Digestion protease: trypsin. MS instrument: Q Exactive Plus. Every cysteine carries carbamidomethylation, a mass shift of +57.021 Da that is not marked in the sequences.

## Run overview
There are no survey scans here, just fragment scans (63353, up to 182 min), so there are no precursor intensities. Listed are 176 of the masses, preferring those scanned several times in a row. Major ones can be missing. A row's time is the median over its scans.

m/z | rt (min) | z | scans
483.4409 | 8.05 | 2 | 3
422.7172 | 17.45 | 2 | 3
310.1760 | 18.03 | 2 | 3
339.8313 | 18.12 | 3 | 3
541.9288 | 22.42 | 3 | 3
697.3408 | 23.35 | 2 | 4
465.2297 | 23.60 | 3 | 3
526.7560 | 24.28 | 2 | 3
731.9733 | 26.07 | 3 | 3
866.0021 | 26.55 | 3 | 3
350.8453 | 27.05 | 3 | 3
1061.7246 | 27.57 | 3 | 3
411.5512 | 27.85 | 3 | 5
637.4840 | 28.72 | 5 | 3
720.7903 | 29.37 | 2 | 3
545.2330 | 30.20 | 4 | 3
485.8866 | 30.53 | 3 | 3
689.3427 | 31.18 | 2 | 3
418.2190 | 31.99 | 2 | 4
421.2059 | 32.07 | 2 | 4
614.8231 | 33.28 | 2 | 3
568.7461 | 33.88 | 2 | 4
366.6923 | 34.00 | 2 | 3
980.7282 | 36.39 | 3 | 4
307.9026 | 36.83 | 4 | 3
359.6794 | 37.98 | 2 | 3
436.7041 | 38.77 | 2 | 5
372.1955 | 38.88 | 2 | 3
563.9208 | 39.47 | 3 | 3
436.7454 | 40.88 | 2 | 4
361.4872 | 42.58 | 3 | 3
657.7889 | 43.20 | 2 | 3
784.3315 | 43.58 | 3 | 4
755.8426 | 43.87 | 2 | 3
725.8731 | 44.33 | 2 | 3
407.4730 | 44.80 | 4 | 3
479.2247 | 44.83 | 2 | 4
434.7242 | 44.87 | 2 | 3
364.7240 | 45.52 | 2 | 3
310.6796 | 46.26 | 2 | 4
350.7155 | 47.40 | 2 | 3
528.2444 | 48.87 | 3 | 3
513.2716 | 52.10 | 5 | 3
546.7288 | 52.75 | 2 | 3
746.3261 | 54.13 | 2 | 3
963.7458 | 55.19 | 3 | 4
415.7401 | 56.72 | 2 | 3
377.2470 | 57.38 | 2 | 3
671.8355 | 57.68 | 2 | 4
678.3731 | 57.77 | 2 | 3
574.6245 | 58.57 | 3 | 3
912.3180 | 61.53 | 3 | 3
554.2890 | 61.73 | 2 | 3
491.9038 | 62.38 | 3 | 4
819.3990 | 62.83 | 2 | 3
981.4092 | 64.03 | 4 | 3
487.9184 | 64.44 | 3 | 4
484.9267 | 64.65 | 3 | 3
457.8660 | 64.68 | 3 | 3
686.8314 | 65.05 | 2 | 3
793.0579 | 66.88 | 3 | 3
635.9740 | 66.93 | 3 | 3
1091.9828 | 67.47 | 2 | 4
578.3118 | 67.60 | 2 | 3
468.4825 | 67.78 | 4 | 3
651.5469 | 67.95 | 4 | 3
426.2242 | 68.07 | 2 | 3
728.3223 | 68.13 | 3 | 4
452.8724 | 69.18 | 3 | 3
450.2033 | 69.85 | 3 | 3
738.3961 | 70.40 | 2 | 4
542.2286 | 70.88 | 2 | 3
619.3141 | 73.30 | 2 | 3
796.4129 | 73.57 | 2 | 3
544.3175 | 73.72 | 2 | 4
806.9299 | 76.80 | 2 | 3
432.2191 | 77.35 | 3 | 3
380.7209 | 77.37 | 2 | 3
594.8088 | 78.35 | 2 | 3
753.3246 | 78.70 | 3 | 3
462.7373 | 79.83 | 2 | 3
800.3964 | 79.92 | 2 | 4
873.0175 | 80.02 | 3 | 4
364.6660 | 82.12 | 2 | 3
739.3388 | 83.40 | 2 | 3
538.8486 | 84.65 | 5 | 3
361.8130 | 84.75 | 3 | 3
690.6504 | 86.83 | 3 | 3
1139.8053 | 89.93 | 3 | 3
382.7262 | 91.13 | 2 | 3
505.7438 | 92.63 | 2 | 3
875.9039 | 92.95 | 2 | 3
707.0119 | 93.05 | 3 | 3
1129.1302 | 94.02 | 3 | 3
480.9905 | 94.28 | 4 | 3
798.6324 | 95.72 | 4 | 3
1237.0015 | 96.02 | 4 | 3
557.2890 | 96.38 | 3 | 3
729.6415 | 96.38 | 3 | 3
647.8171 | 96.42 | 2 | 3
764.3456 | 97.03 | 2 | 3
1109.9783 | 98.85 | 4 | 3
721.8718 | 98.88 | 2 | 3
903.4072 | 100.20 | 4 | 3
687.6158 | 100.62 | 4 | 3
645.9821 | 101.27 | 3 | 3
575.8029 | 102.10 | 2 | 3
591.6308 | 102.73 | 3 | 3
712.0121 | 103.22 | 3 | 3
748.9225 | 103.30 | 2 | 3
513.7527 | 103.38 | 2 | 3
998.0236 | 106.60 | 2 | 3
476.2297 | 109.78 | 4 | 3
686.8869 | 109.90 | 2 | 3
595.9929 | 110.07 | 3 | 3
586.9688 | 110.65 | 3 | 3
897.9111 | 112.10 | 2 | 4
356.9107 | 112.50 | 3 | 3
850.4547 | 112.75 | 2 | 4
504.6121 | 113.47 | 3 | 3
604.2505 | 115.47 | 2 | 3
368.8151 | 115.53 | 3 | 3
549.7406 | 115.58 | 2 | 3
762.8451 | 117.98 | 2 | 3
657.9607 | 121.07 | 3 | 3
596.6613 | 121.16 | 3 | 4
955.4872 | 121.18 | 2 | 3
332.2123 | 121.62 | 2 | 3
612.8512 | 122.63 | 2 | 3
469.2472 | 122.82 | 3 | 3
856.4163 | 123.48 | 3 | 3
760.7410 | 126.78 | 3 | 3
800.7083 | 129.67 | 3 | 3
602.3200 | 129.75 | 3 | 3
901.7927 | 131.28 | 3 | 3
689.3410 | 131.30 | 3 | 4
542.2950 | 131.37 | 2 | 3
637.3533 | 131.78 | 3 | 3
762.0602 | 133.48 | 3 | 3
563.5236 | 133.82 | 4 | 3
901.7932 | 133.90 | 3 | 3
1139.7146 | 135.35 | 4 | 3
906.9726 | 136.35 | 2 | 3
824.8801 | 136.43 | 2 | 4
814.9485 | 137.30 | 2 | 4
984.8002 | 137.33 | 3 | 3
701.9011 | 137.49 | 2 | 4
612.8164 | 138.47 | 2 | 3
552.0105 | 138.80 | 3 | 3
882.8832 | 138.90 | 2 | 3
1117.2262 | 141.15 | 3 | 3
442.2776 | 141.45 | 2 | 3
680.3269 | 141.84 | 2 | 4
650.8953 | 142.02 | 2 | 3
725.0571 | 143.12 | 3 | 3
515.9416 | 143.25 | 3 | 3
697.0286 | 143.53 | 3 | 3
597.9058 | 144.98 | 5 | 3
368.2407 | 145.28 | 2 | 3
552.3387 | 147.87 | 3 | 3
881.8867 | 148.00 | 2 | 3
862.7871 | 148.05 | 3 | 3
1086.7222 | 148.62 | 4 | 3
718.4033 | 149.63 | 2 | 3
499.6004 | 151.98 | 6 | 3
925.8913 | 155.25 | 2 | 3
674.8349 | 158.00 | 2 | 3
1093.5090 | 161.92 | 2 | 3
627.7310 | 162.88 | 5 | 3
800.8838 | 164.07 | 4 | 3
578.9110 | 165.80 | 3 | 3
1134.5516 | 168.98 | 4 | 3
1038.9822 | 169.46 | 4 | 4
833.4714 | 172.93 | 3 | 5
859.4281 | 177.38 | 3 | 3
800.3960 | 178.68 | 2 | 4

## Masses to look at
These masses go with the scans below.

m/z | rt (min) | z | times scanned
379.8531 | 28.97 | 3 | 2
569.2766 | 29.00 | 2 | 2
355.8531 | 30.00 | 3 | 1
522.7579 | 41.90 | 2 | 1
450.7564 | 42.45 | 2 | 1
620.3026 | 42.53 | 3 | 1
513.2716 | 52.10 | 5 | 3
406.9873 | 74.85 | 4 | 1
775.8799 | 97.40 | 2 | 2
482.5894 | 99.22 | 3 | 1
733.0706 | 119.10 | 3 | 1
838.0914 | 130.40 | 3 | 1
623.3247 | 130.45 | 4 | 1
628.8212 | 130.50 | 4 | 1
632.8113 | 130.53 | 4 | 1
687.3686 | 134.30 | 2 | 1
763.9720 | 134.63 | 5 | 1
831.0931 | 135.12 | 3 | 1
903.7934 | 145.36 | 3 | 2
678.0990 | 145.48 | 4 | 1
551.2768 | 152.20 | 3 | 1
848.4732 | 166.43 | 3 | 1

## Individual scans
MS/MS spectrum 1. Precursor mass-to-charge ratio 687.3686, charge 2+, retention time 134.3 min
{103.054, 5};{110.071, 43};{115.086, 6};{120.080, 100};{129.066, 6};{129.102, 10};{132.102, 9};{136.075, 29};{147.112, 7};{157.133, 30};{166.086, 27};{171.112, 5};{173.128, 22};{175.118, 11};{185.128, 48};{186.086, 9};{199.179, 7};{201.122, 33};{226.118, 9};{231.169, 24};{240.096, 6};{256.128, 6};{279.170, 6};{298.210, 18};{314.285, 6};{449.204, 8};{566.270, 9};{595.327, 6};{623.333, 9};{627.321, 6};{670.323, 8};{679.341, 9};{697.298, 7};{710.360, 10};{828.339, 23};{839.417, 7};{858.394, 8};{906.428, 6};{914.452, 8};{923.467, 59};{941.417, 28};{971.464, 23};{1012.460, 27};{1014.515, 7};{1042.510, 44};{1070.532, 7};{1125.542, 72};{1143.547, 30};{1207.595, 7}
Identified fragments: 110.071 = immonium H; 120.080 = immonium F; 129.066 = internal GA; 132.102 = y1; 157.133 = a2; 173.128 = internal TV-CO; 185.128 = b2; 186.086 = internal GGA; 201.122 = internal TV; 231.169 = y2; 298.210 = b3; 623.333 = b6; 710.360 = b7; 839.417 = b8-H2O; 914.452 = b9; 971.464 = b10; 1014.515 = a11; 1042.510 = b11; 1125.542 = b12-H2O; 1143.547 = b12
Ranked matches:
#1 IALMGHSFGGATVL - 99%

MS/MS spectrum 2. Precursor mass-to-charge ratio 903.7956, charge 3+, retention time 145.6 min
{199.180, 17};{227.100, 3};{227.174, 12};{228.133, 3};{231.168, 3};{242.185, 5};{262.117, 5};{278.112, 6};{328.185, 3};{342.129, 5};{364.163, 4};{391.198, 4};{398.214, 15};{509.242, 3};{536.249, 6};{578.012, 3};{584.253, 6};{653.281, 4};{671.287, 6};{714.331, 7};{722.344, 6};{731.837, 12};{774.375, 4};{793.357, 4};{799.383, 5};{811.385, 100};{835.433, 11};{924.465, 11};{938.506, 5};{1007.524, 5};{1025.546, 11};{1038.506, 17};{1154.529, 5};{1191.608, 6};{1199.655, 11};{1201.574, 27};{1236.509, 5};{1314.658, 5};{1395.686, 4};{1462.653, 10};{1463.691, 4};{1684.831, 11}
Identified fragments: 199.180 = a2; 227.100 = internal PE; 227.174 = b2; 228.133 = internal NL; 242.185 = internal LK; 278.112 = internal YN; 342.129 = internal PED; 391.198 = internal IYN; 398.214 = y3; 509.242 = y4-NH3; 584.253 = internal PEDEL; 671.287 = internal PEDELS; 714.331 = y6; 811.385 = y7; 924.465 = y8; 938.506 = b8; 1007.524 = b9-H2O; 1025.546 = b9; 1038.506 = y9; 1191.608 = b11-H2O; 1201.574 = y10; 1314.658 = y11; 1684.831 = y14
Ranked matches:
#1 LLKPEDELSPSWIYNLPGMQHNK - 90%

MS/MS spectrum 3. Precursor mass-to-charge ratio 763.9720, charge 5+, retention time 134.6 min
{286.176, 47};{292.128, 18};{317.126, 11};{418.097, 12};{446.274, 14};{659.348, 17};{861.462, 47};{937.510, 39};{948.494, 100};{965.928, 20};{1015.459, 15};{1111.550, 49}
Identified fragments: 286.176 = b3; 292.128 = internal YQ; 317.126 = internal GMQ; 446.274 = y3; 861.462 = y7; 948.494 = y8; 1015.459 = b18-H2O++; 1111.550 = y9
Ranked matches:
#1 TAIYQPQTHPQPAPYGHCVTDSGVVYSVGMQWLK - 60%

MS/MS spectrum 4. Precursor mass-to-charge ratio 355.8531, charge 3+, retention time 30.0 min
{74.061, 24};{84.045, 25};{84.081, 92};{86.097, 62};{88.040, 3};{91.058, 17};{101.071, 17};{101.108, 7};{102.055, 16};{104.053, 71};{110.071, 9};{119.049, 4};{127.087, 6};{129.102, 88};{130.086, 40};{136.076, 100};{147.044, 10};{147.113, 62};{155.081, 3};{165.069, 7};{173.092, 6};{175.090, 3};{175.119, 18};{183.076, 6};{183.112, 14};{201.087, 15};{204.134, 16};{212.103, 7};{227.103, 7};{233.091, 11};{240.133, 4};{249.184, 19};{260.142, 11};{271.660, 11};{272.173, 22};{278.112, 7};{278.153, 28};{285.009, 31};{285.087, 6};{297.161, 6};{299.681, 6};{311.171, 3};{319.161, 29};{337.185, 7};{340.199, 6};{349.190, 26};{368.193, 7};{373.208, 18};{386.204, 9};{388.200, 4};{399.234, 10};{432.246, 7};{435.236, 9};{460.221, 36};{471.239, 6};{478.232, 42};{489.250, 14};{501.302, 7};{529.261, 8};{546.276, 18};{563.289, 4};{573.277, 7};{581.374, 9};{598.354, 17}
Identified fragments: 74.061 = y1++; 84.045 = immonium E-H2O; 84.081 = immonium K-NH3; 101.071 = immonium Q; 101.108 = immonium K; 102.055 = immonium E; 104.053 = immonium M; 129.102 = y1-H2O; 130.086 = y1-NH3; 147.113 = y1; 260.142 = b2; 278.153 = y2; 349.190 = y3; 388.200 = b3; 460.221 = b8++; 471.239 = b4-H2O; 478.232 = y4; 489.250 = b4
Ranked matches:
#1 MKQTVEAMK - 99%

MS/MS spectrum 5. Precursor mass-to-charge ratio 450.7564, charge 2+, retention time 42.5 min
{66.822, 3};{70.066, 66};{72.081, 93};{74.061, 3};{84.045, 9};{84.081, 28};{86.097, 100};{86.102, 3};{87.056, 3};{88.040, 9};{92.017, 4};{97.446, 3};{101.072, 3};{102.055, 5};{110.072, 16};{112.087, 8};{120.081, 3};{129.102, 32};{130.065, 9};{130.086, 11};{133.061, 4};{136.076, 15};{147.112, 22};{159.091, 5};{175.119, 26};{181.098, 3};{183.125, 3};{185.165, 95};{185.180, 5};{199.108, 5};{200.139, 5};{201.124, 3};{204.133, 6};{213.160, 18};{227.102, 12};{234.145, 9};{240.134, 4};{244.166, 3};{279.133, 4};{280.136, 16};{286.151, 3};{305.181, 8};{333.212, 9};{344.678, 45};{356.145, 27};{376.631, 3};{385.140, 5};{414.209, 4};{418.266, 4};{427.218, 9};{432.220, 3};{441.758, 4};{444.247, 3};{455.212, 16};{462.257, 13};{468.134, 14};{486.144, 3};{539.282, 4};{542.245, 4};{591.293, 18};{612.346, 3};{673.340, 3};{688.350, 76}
Identified fragments: 70.066 = immonium P; 72.081 = immonium V; 84.045 = immonium E-H2O; 84.081 = immonium K-NH3; 86.097 = immonium L/I; 102.055 = immonium E; 129.102 = y1-H2O; 130.086 = y1-NH3; 147.112 = y1; 185.165 = a2; 199.108 = internal PE-CO; 213.160 = b2; 227.102 = internal PE; 234.145 = y2; 333.212 = y3; 344.678 = y6++; 356.145 = internal PEE; 444.247 = y4-H2O; 455.212 = internal PEEV; 462.257 = y4; 542.245 = internal PEEVS; 591.293 = y5; 688.350 = y6
Ranked matches:
#1 VLPEEVSK - 99%

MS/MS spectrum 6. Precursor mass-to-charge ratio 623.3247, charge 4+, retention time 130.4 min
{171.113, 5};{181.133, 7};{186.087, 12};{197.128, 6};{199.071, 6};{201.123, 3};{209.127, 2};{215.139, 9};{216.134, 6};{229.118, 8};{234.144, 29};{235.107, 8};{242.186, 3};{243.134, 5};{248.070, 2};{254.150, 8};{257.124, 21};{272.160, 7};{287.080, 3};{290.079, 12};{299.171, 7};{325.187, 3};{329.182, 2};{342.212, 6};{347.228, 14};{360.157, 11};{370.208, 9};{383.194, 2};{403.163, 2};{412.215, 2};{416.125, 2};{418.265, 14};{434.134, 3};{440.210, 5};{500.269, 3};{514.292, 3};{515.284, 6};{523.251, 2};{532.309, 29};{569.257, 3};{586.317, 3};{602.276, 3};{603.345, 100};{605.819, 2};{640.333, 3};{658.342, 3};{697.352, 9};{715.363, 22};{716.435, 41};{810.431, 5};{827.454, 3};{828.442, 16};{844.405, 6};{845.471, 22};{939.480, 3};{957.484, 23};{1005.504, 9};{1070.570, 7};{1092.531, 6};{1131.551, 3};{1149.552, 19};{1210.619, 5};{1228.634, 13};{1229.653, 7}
Identified fragments: 171.113 = internal GI; 186.087 = internal AN; 197.128 = internal LT-H2O; 201.123 = y4-NH3++; 215.139 = internal LT; 216.134 = y2-H2O; 234.144 = y2; 242.186 = b2; 243.134 = internal IE; 248.070 = internal SC; 254.150 = internal TGI-H2O; 257.124 = internal ANA; 272.160 = internal TGI; 290.079 = internal CE; 299.171 = internal IAN; 329.182 = internal GTGI; 347.228 = y3; 370.208 = internal IANA; 403.163 = internal CEI; 418.265 = y4; 434.134 = internal GSCE; 500.269 = b4; 514.292 = y5-H2O; 515.284 = y5-NH3; 532.309 = y5; 586.317 = b11++; 603.345 = y6; 605.819 = b12-H2O++; 640.333 = b6-H2O; 658.342 = b6; 697.352 = b7-H2O; 715.363 = b7; 716.435 = y7; 810.431 = b8-H2O; 827.454 = y8-H2O; 828.442 = b8; 845.471 = y8; 939.480 = b9-H2O; 957.484 = b9; 1005.504 = y9; 1070.570 = b10; 1092.531 = y10; 1131.551 = y11-H2O; 1149.552 = y11; 1210.619 = b12-H2O; 1228.634 = b12
Ranked matches:
#1 IKEEGTGIELTGIGSCEIANALSK - 99%

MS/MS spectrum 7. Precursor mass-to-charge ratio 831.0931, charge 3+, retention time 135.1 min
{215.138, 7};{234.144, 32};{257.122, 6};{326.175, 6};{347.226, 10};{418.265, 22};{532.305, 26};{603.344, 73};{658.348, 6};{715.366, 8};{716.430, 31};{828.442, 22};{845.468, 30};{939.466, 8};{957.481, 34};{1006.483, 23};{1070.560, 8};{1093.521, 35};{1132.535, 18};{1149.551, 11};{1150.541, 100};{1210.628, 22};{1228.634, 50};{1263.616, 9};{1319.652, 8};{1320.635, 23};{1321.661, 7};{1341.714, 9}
Identified fragments: none
Ranked matches: not identified

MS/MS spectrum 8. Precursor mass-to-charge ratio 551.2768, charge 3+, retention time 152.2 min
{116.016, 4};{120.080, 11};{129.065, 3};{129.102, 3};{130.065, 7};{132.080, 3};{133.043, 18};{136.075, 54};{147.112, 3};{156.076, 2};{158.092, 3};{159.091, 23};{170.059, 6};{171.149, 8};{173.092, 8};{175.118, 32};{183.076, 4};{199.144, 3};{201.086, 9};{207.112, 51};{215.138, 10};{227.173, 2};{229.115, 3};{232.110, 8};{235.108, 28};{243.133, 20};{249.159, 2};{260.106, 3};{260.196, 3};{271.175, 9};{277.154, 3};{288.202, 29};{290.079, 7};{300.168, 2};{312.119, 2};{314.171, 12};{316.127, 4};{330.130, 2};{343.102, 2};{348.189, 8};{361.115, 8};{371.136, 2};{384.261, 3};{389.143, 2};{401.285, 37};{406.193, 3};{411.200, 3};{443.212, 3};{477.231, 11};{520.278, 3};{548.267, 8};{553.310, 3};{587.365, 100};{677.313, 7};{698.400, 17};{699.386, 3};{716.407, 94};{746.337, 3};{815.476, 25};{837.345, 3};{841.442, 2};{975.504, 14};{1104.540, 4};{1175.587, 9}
Identified fragments: 133.043 = immonium C(cam); 136.075 = immonium Y; 158.092 = y1-NH3; 159.091 = immonium W; 173.092 = internal EA-CO; 175.118 = y1; 183.076 = internal EA-H2O; 201.086 = internal EA; 207.112 = a2; 215.138 = internal LE-CO; 227.173 = internal LL; 232.110 = internal CV-CO; 235.108 = b2; 243.133 = internal LE; 249.159 = internal YL-CO; 260.106 = internal CV; 271.175 = y2-NH3; 277.154 = internal YL; 288.202 = y2; 290.079 = internal EC; 300.168 = internal WL; 312.119 = internal EAE-H2O; 314.171 = internal LEA; 316.127 = internal EW; 330.130 = internal EAE; 348.189 = b3; 361.115 = internal AEC; 384.261 = y3-NH3; 401.285 = y3; 406.193 = internal YLE; 443.212 = internal LEAE; 477.231 = b4; 520.278 = a5; 548.267 = b5; 587.365 = y4; 677.313 = b6; 698.400 = y5-H2O; 699.386 = y5-NH3; 716.407 = y5; 815.476 = y6; 837.345 = b7; 975.504 = y7; 1104.540 = y8; 1175.587 = y9
Ranked matches:
#1 AYLEAECVEWLLR - 99%

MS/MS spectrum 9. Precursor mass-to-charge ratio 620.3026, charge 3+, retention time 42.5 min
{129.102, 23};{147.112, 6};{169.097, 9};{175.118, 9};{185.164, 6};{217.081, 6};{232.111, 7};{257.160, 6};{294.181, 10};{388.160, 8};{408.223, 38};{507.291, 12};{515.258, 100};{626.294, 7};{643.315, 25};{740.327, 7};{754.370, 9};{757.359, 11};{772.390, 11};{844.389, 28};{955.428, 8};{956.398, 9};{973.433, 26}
Identified fragments: 175.118 = y1; 217.081 = internal ES; 515.258 = y4; 626.294 = y5-NH3; 643.315 = y5; 740.327 = y6-NH3; 754.370 = b7-H2O; 757.359 = y6; 772.390 = b7; 844.389 = y7; 955.428 = y8-H2O; 973.433 = y8
Ranked matches:
#1 IDKVNDSIESNQPNER with an M+1 precursor - 90%

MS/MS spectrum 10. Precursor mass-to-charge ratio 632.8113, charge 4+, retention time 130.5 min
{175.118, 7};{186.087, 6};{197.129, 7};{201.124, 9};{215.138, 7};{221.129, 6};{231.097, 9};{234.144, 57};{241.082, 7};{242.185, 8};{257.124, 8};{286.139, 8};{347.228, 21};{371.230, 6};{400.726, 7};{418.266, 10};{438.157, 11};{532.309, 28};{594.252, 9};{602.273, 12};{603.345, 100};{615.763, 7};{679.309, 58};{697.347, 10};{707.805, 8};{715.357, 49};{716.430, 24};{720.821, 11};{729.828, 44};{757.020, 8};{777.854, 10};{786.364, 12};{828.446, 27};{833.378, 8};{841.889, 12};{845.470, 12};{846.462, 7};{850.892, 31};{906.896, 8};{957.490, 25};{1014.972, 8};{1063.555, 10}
Against scan 6, the neutral mass is about 37.95 Da heavier. Recurring here: scan 6's b8, b9, y2, y3, y4, y5, y6 and y7.
Identified fragments: 186.087 = internal AN; 197.129 = internal LT-H2O; 201.124 = y4-NH3++; 215.138 = internal LT; 234.144 = y2; 242.185 = b2; 257.124 = internal ANA; 347.228 = y3; 371.230 = b3; 418.266 = y4; 532.309 = y5; 594.252 = y11++; 603.345 = y6; 679.309 = y13++; 697.347 = b7-H2O; 715.357 = b7; 716.430 = y7; 720.821 = y14-H2O++; 729.828 = y14++; 777.854 = y15-NH3++; 786.364 = y15++; 828.446 = b8; 841.889 = y16-H2O++; 850.892 = y16++; 906.896 = b17++; 957.490 = b9; 1014.972 = y20++
Ranked matches:
#1 IKEEGTGIELTGIGSCEIANALSK, carrying a calcium ion in place of two protons (+37.947 Da) at an undetermined site - 90%

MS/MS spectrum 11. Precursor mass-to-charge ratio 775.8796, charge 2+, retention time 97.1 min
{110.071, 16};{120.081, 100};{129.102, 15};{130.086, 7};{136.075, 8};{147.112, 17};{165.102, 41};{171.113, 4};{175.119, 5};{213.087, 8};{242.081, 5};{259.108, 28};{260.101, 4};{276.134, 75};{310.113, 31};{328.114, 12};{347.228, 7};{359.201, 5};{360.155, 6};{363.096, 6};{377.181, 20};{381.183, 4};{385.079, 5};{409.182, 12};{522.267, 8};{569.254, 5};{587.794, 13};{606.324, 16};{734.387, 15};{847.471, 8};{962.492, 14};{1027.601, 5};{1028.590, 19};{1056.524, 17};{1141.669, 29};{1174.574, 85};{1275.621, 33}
Identified fragments: 120.081 = immonium F; 129.102 = y1-H2O; 130.086 = y1-NH3; 147.112 = y1; 213.087 = internal PD; 259.108 = b2-NH3; 276.134 = b2; 328.114 = internal PDD; 347.228 = y3; 360.155 = b3-NH3; 377.181 = b3; 569.254 = internal PDDLQ; 587.794 = y10++; 606.324 = y5; 734.387 = y6; 847.471 = y7; 962.492 = y8; 1174.574 = y10; 1275.621 = y11
Ranked matches:
#1 FQTPDDLQCVSIK - 99%
Further peaks fit a co-eluting peptide: DGHVILQLNSIPSR (2+, m/z 774.93): 175.119 = y1; 310.113 = b3; 359.201 = y3; 409.182 = b4; 522.267 = b5

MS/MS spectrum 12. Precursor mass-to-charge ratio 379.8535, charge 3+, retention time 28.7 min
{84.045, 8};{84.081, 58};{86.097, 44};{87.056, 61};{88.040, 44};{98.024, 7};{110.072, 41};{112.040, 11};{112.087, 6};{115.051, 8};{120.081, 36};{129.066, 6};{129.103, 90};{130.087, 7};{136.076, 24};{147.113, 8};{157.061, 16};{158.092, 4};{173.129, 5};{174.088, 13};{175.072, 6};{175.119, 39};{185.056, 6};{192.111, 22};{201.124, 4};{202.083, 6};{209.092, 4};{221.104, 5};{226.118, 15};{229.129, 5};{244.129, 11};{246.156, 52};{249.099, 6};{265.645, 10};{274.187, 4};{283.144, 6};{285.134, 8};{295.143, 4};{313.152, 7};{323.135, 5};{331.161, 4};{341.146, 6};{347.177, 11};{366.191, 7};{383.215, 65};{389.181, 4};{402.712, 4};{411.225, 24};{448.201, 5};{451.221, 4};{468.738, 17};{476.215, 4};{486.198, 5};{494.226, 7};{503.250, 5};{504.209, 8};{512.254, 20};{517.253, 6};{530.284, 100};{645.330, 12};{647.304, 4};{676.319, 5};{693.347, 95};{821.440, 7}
Identified fragments: 84.081 = immonium K-NH3; 87.056 = a1; 88.040 = immonium D; 110.072 = immonium H; 112.087 = immonium R-NH3; 120.081 = immonium F; 136.076 = immonium Y; 158.092 = y1-NH3; 174.088 = a2; 175.119 = y1; 185.056 = b2-NH3; 192.111 = y3++; 202.083 = b2; 229.129 = y2-NH3; 244.129 = internal DK; 246.156 = y2; 265.645 = y4++; 285.134 = internal FH; 313.152 = internal SDK-H2O; 331.161 = internal SDK; 347.177 = y5++; 366.191 = y3-NH3; 383.215 = y3; 402.712 = y6-NH3++; 411.225 = y6++; 448.201 = internal YFH; 468.738 = y7++; 494.226 = internal SDKY; 503.250 = y8-H2O++; 512.254 = y8++; 530.284 = y4; 676.319 = y5-NH3; 693.347 = y5; 821.440 = y6
Ranked matches:
#1 NSDKYFHAR - 99%

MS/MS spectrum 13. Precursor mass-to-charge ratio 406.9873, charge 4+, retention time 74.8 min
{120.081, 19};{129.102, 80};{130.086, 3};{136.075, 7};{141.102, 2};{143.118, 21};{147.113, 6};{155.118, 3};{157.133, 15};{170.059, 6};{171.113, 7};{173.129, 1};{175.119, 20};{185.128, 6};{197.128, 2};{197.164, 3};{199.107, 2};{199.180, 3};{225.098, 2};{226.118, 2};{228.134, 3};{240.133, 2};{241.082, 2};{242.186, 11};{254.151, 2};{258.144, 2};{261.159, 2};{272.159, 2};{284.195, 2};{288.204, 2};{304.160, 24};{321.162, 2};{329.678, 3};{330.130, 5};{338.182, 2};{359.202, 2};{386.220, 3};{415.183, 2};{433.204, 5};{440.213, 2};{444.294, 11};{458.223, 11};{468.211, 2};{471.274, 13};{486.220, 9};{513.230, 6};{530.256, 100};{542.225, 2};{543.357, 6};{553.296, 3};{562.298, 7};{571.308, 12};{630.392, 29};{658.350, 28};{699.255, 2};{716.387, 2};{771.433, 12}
Identified fragments: 143.118 = internal LG-CO; 157.133 = internal AL-CO; 171.113 = internal LG; 175.119 = y1; 185.128 = internal AL; 240.133 = internal KE-H2O; 242.186 = b2; 258.144 = internal KE; 284.195 = internal LGL; 304.160 = y2; 321.162 = y5-NH3++; 329.678 = y5++; 330.130 = internal EEA; 386.220 = y6++; 433.204 = y3; 458.223 = internal KEEA; 471.274 = y8++; 513.230 = y4-NH3; 530.256 = y4; 553.296 = b5-H2O; 571.308 = b5; 658.350 = y5; 771.433 = y6
Ranked matches:
#1 IKEEALGLIKPEER - 99%

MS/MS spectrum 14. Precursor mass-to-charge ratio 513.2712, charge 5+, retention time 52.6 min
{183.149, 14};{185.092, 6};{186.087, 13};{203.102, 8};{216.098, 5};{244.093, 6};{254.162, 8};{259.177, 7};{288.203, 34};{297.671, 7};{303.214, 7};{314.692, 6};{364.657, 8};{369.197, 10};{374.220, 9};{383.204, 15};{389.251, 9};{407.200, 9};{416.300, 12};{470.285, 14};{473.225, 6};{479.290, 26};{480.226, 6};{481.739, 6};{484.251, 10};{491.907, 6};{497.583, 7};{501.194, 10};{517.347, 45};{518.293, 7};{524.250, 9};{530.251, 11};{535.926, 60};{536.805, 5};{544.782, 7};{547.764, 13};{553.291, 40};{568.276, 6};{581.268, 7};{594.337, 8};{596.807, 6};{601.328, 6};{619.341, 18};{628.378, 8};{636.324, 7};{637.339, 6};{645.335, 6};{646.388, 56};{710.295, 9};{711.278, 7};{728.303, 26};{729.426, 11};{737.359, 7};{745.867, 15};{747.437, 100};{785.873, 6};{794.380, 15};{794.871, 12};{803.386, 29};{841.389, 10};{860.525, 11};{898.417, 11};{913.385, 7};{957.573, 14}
Identified fragments: none
Ranked matches: unassigned

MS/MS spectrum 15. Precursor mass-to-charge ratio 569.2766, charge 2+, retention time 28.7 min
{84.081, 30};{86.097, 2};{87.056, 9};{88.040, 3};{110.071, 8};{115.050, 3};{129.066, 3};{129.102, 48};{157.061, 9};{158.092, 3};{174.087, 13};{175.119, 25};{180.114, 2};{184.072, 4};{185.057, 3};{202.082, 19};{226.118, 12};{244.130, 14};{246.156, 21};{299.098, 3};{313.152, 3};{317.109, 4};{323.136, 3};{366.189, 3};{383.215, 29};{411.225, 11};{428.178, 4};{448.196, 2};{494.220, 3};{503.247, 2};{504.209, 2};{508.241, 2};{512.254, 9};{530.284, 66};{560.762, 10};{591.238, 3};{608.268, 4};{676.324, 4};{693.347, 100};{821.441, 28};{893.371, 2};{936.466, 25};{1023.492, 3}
The same neutral mass as scan 12, in a different charge state and at about the same time. The peaks in common include scan 12's y1, y2, y3, y4, y5, y6, y6++ and y8++.
Identified fragments: 84.081 = immonium K-NH3; 87.056 = a1; 88.040 = immonium D; 110.071 = immonium H; 158.092 = y1-NH3; 174.087 = a2; 175.119 = y1; 184.072 = b2-H2O; 185.057 = b2-NH3; 202.082 = b2; 244.130 = internal DK; 246.156 = y2; 299.098 = b3-H2O; 317.109 = b3; 366.189 = y3-NH3; 383.215 = y3; 411.225 = y6++; 428.178 = b4-NH3; 448.196 = internal YFH; 503.247 = y8-H2O++; 512.254 = y8++; 530.284 = y4; 560.762 = precursor-NH3++; 591.238 = b5-NH3; 608.268 = b5; 676.324 = y5-NH3; 693.347 = y5; 821.441 = y6; 936.466 = y7; 1023.492 = y8
Ranked matches:
#1 NSDKYFHAR - 99%

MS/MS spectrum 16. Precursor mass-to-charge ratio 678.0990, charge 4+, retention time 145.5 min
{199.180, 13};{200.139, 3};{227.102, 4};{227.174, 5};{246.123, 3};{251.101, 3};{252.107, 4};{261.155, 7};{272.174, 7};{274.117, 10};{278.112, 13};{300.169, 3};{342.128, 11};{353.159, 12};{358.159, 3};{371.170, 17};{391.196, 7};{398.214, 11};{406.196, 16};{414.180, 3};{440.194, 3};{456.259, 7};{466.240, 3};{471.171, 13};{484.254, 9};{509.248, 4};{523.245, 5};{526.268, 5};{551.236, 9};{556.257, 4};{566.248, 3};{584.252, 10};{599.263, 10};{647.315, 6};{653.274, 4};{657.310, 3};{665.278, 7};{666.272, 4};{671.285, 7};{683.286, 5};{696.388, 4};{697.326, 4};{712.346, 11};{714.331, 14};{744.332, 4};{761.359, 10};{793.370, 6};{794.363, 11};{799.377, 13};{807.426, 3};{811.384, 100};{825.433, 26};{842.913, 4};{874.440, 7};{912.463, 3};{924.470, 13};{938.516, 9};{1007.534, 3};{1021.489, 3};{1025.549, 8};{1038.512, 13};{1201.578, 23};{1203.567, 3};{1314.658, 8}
The same neutral mass as scan 2, at another charge and at about the same time. Recurring here: scan 2's b9, y3, y6, y7, y8, y9, y10 and y11.
Identified fragments: 199.180 = a2; 227.102 = internal PE; 227.174 = b2; 246.123 = internal SW-CO; 252.107 = internal HN; 261.155 = y2; 272.174 = internal WI-CO; 274.117 = internal SW; 278.112 = internal YN; 300.169 = internal WI; 342.128 = internal PED; 353.159 = internal PSW-H2O; 358.159 = internal DEL; 371.170 = internal PSW; 391.196 = internal IYN; 398.214 = y3; 406.196 = y7++; 414.180 = internal PGMQ; 471.171 = internal PEDE; 484.254 = internal PSWI; 509.248 = y4-NH3; 526.268 = y4; 551.236 = internal PGMQH; 584.252 = internal PEDEL; 647.315 = internal PSWIY; 657.310 = y5; 665.278 = internal PGMQHN; 671.285 = internal PEDELS; 696.388 = b6; 714.331 = y6; 761.359 = internal PSWIYN; 794.363 = y7-NH3; 807.426 = b7-H2O; 811.384 = y7; 825.433 = b7; 842.913 = y14++; 924.470 = y8; 938.516 = b8; 1007.534 = b9-H2O; 1021.489 = y9-NH3; 1025.549 = b9; 1038.512 = y9; 1201.578 = y10; 1314.658 = y11
Ranked matches:
#1 LLKPEDELSPSWIYNLPGMQHNK - 99%

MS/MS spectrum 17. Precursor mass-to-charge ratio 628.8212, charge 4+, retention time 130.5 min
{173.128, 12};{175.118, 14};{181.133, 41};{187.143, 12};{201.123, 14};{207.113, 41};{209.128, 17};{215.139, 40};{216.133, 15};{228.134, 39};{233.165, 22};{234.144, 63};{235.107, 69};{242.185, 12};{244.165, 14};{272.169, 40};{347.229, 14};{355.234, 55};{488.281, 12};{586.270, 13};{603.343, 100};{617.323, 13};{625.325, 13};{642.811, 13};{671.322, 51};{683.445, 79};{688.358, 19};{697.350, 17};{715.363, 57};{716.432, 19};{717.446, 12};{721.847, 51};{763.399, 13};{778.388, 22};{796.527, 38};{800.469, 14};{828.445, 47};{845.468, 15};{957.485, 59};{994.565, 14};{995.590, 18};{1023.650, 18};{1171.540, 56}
Against scan 6, the neutral mass is about 21.99 Da heavier. The peaks in common include that scan's b2, b7, b8, b9, y2, y3, y6 and y7. Shifted by that mass: that scan's y11 to 1171.540.
Identified fragments: 187.143 = internal LT-CO; 201.123 = y4-NH3++; 215.139 = internal LT; 216.133 = y2-H2O; 228.134 = internal GIG; 234.144 = y2; 242.185 = b2; 347.229 = y3; 586.270 = y11++; 603.343 = y6; 642.811 = y12++; 671.322 = y13++; 697.350 = b7-H2O; 715.363 = b7; 716.432 = y7; 721.847 = y14++; 778.388 = y15++; 828.445 = b8; 957.485 = b9; 1171.540 = y11
Ranked matches:
#1 IKEEGTGIELTGIGSCEIANALSK plus a sodium ion in place of a proton (+21.982 Da), site not determined - 90%

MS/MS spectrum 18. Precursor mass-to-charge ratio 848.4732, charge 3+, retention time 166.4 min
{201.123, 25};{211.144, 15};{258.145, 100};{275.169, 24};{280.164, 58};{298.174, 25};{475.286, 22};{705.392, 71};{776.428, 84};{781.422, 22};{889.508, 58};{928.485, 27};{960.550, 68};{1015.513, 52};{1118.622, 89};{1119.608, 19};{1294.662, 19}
Identified fragments: 201.123 = y2-NH3; 211.144 = internal PL; 258.145 = y3-NH3; 275.169 = y3; 280.164 = internal SPL-H2O; 298.174 = internal SPL; 475.286 = y5; 705.392 = y7; 776.428 = y8; 781.422 = b7; 889.508 = y9; 928.485 = b8; 960.550 = y10; 1015.513 = b9; 1118.622 = y12; 1294.662 = b12-H2O
Ranked matches:
#1 NPDKNIVFSPLSISAALAVMSLGAK - 90%

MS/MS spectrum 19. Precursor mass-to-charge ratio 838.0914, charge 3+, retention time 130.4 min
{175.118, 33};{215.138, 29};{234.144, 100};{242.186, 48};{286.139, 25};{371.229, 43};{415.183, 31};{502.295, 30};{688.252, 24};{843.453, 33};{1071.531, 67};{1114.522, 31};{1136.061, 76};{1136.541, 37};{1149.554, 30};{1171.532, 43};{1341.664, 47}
Identified fragments: 215.138 = internal LT; 234.144 = y2; 242.186 = b2; 371.229 = b3; 1071.531 = y21++; 1114.522 = y10; 1136.061 = y22++; 1171.532 = y11; 1341.664 = y13
Ranked matches:
#1 IKEEGTGIELTGIGSCEIANALSK and a sodium ion in place of a proton (+21.982 Da), position not fixed by the fragments - 40%

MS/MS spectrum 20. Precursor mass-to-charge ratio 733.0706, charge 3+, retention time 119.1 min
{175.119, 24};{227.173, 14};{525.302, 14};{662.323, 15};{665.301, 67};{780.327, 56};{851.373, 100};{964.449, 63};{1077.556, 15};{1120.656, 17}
Identified fragments: 175.119 = y1; 227.173 = internal II; 525.302 = b5; 665.301 = y6; 780.327 = y7; 851.373 = y8; 964.449 = y9; 1120.656 = b11
Ranked matches:
#1 LPQSVKPGSIILIADGSVSCR - 90%

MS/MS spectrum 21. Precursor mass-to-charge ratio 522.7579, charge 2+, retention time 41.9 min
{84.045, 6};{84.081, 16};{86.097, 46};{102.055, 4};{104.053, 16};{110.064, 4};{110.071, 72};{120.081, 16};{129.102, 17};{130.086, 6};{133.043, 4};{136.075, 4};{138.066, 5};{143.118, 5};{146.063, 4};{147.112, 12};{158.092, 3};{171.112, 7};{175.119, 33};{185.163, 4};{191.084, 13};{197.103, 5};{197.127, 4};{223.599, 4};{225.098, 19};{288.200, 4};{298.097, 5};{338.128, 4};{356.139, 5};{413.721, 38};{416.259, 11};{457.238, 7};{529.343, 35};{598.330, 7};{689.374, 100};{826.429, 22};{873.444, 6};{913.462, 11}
Identified fragments: 84.045 = immonium Q-NH3; 86.097 = immonium L/I; 104.053 = immonium M; 110.071 = immonium H; 133.043 = immonium C(cam); 158.092 = y1-NH3; 175.119 = y1; 191.084 = a2; 197.103 = internal SH-CO; 225.098 = internal SH; 288.200 = y2; 298.097 = internal HC; 338.128 = b3-H2O; 356.139 = b3; 413.721 = y6++; 416.259 = y3; 457.238 = y7++; 529.343 = y4; 689.374 = y5; 826.429 = y6; 913.462 = y7
Ranked matches:
#1 MSHCIQIR - 99%

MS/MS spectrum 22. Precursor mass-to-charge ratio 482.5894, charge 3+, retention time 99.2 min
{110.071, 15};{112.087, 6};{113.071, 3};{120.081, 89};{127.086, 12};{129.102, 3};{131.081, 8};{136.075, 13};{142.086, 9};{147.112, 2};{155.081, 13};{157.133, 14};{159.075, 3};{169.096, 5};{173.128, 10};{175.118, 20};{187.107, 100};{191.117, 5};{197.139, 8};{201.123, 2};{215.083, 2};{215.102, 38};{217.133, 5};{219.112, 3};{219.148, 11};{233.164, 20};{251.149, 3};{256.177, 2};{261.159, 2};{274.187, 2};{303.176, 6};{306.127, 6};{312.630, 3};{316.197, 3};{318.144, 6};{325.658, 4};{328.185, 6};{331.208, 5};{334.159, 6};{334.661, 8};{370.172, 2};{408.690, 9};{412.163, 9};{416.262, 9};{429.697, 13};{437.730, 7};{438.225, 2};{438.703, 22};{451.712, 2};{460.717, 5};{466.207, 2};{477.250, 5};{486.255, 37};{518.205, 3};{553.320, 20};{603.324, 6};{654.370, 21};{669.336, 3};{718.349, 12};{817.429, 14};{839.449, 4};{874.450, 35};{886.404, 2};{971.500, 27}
Identified fragments: 110.071 = immonium H; 112.087 = immonium R-NH3; 120.081 = immonium F; 127.086 = internal PG-CO; 136.075 = immonium Y; 155.081 = internal PG; 175.118 = y1; 187.107 = a2; 215.102 = b2; 233.164 = internal LF-CO; 251.149 = internal HL; 261.159 = internal LF; 303.176 = y2; 318.144 = internal PGY; 328.185 = b3; 416.262 = y3; 437.730 = y7++; 477.250 = y8-H2O++; 486.255 = y8++; 553.320 = y4; 654.370 = y5; 669.336 = internal PGYTHL; 817.429 = y6; 874.450 = y7; 971.500 = y8
Ranked matches:
#1 DVLFPGYTHLQR - 99%

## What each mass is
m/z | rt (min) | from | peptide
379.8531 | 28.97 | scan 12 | NSDKYFHAR
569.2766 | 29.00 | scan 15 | NSDKYFHAR
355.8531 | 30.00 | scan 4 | MKQTVEAMK
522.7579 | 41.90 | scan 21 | MSHCIQIR
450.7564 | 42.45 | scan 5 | VLPEEVSK
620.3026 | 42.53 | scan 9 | IDKVNDSIESNQPNER with an M+1 precursor
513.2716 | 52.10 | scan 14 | not assigned
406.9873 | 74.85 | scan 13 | IKEEALGLIKPEER
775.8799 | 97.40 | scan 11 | FQTPDDLQCVSIK
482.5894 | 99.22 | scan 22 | DVLFPGYTHLQR
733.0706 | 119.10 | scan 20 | LPQSVKPGSIILIADGSVSCR
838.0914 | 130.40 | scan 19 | IKEEGTGIELTGIGSCEIANALSK, carrying a sodium ion in place of a proton (+21.982 Da) at an undetermined site (only a guess)
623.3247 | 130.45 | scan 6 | IKEEGTGIELTGIGSCEIANALSK
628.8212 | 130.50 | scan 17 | IKEEGTGIELTGIGSCEIANALSK with a sodium ion in place of a proton (+21.982 Da); the site is not settled
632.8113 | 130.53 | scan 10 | IKEEGTGIELTGIGSCEIANALSK, carrying a calcium ion in place of two protons (+37.947 Da) at an undetermined site
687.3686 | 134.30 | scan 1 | IALMGHSFGGATVL
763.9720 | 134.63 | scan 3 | TAIYQPQTHPQPAPYGHCVTDSGVVYSVGMQWLK (uncertain)
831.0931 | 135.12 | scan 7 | not assigned
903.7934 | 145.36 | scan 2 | LLKPEDELSPSWIYNLPGMQHNK
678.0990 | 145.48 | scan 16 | LLKPEDELSPSWIYNLPGMQHNK
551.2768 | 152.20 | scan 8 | AYLEAECVEWLLR
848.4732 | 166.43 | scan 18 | NPDKNIVFSPLSISAALAVMSLGAK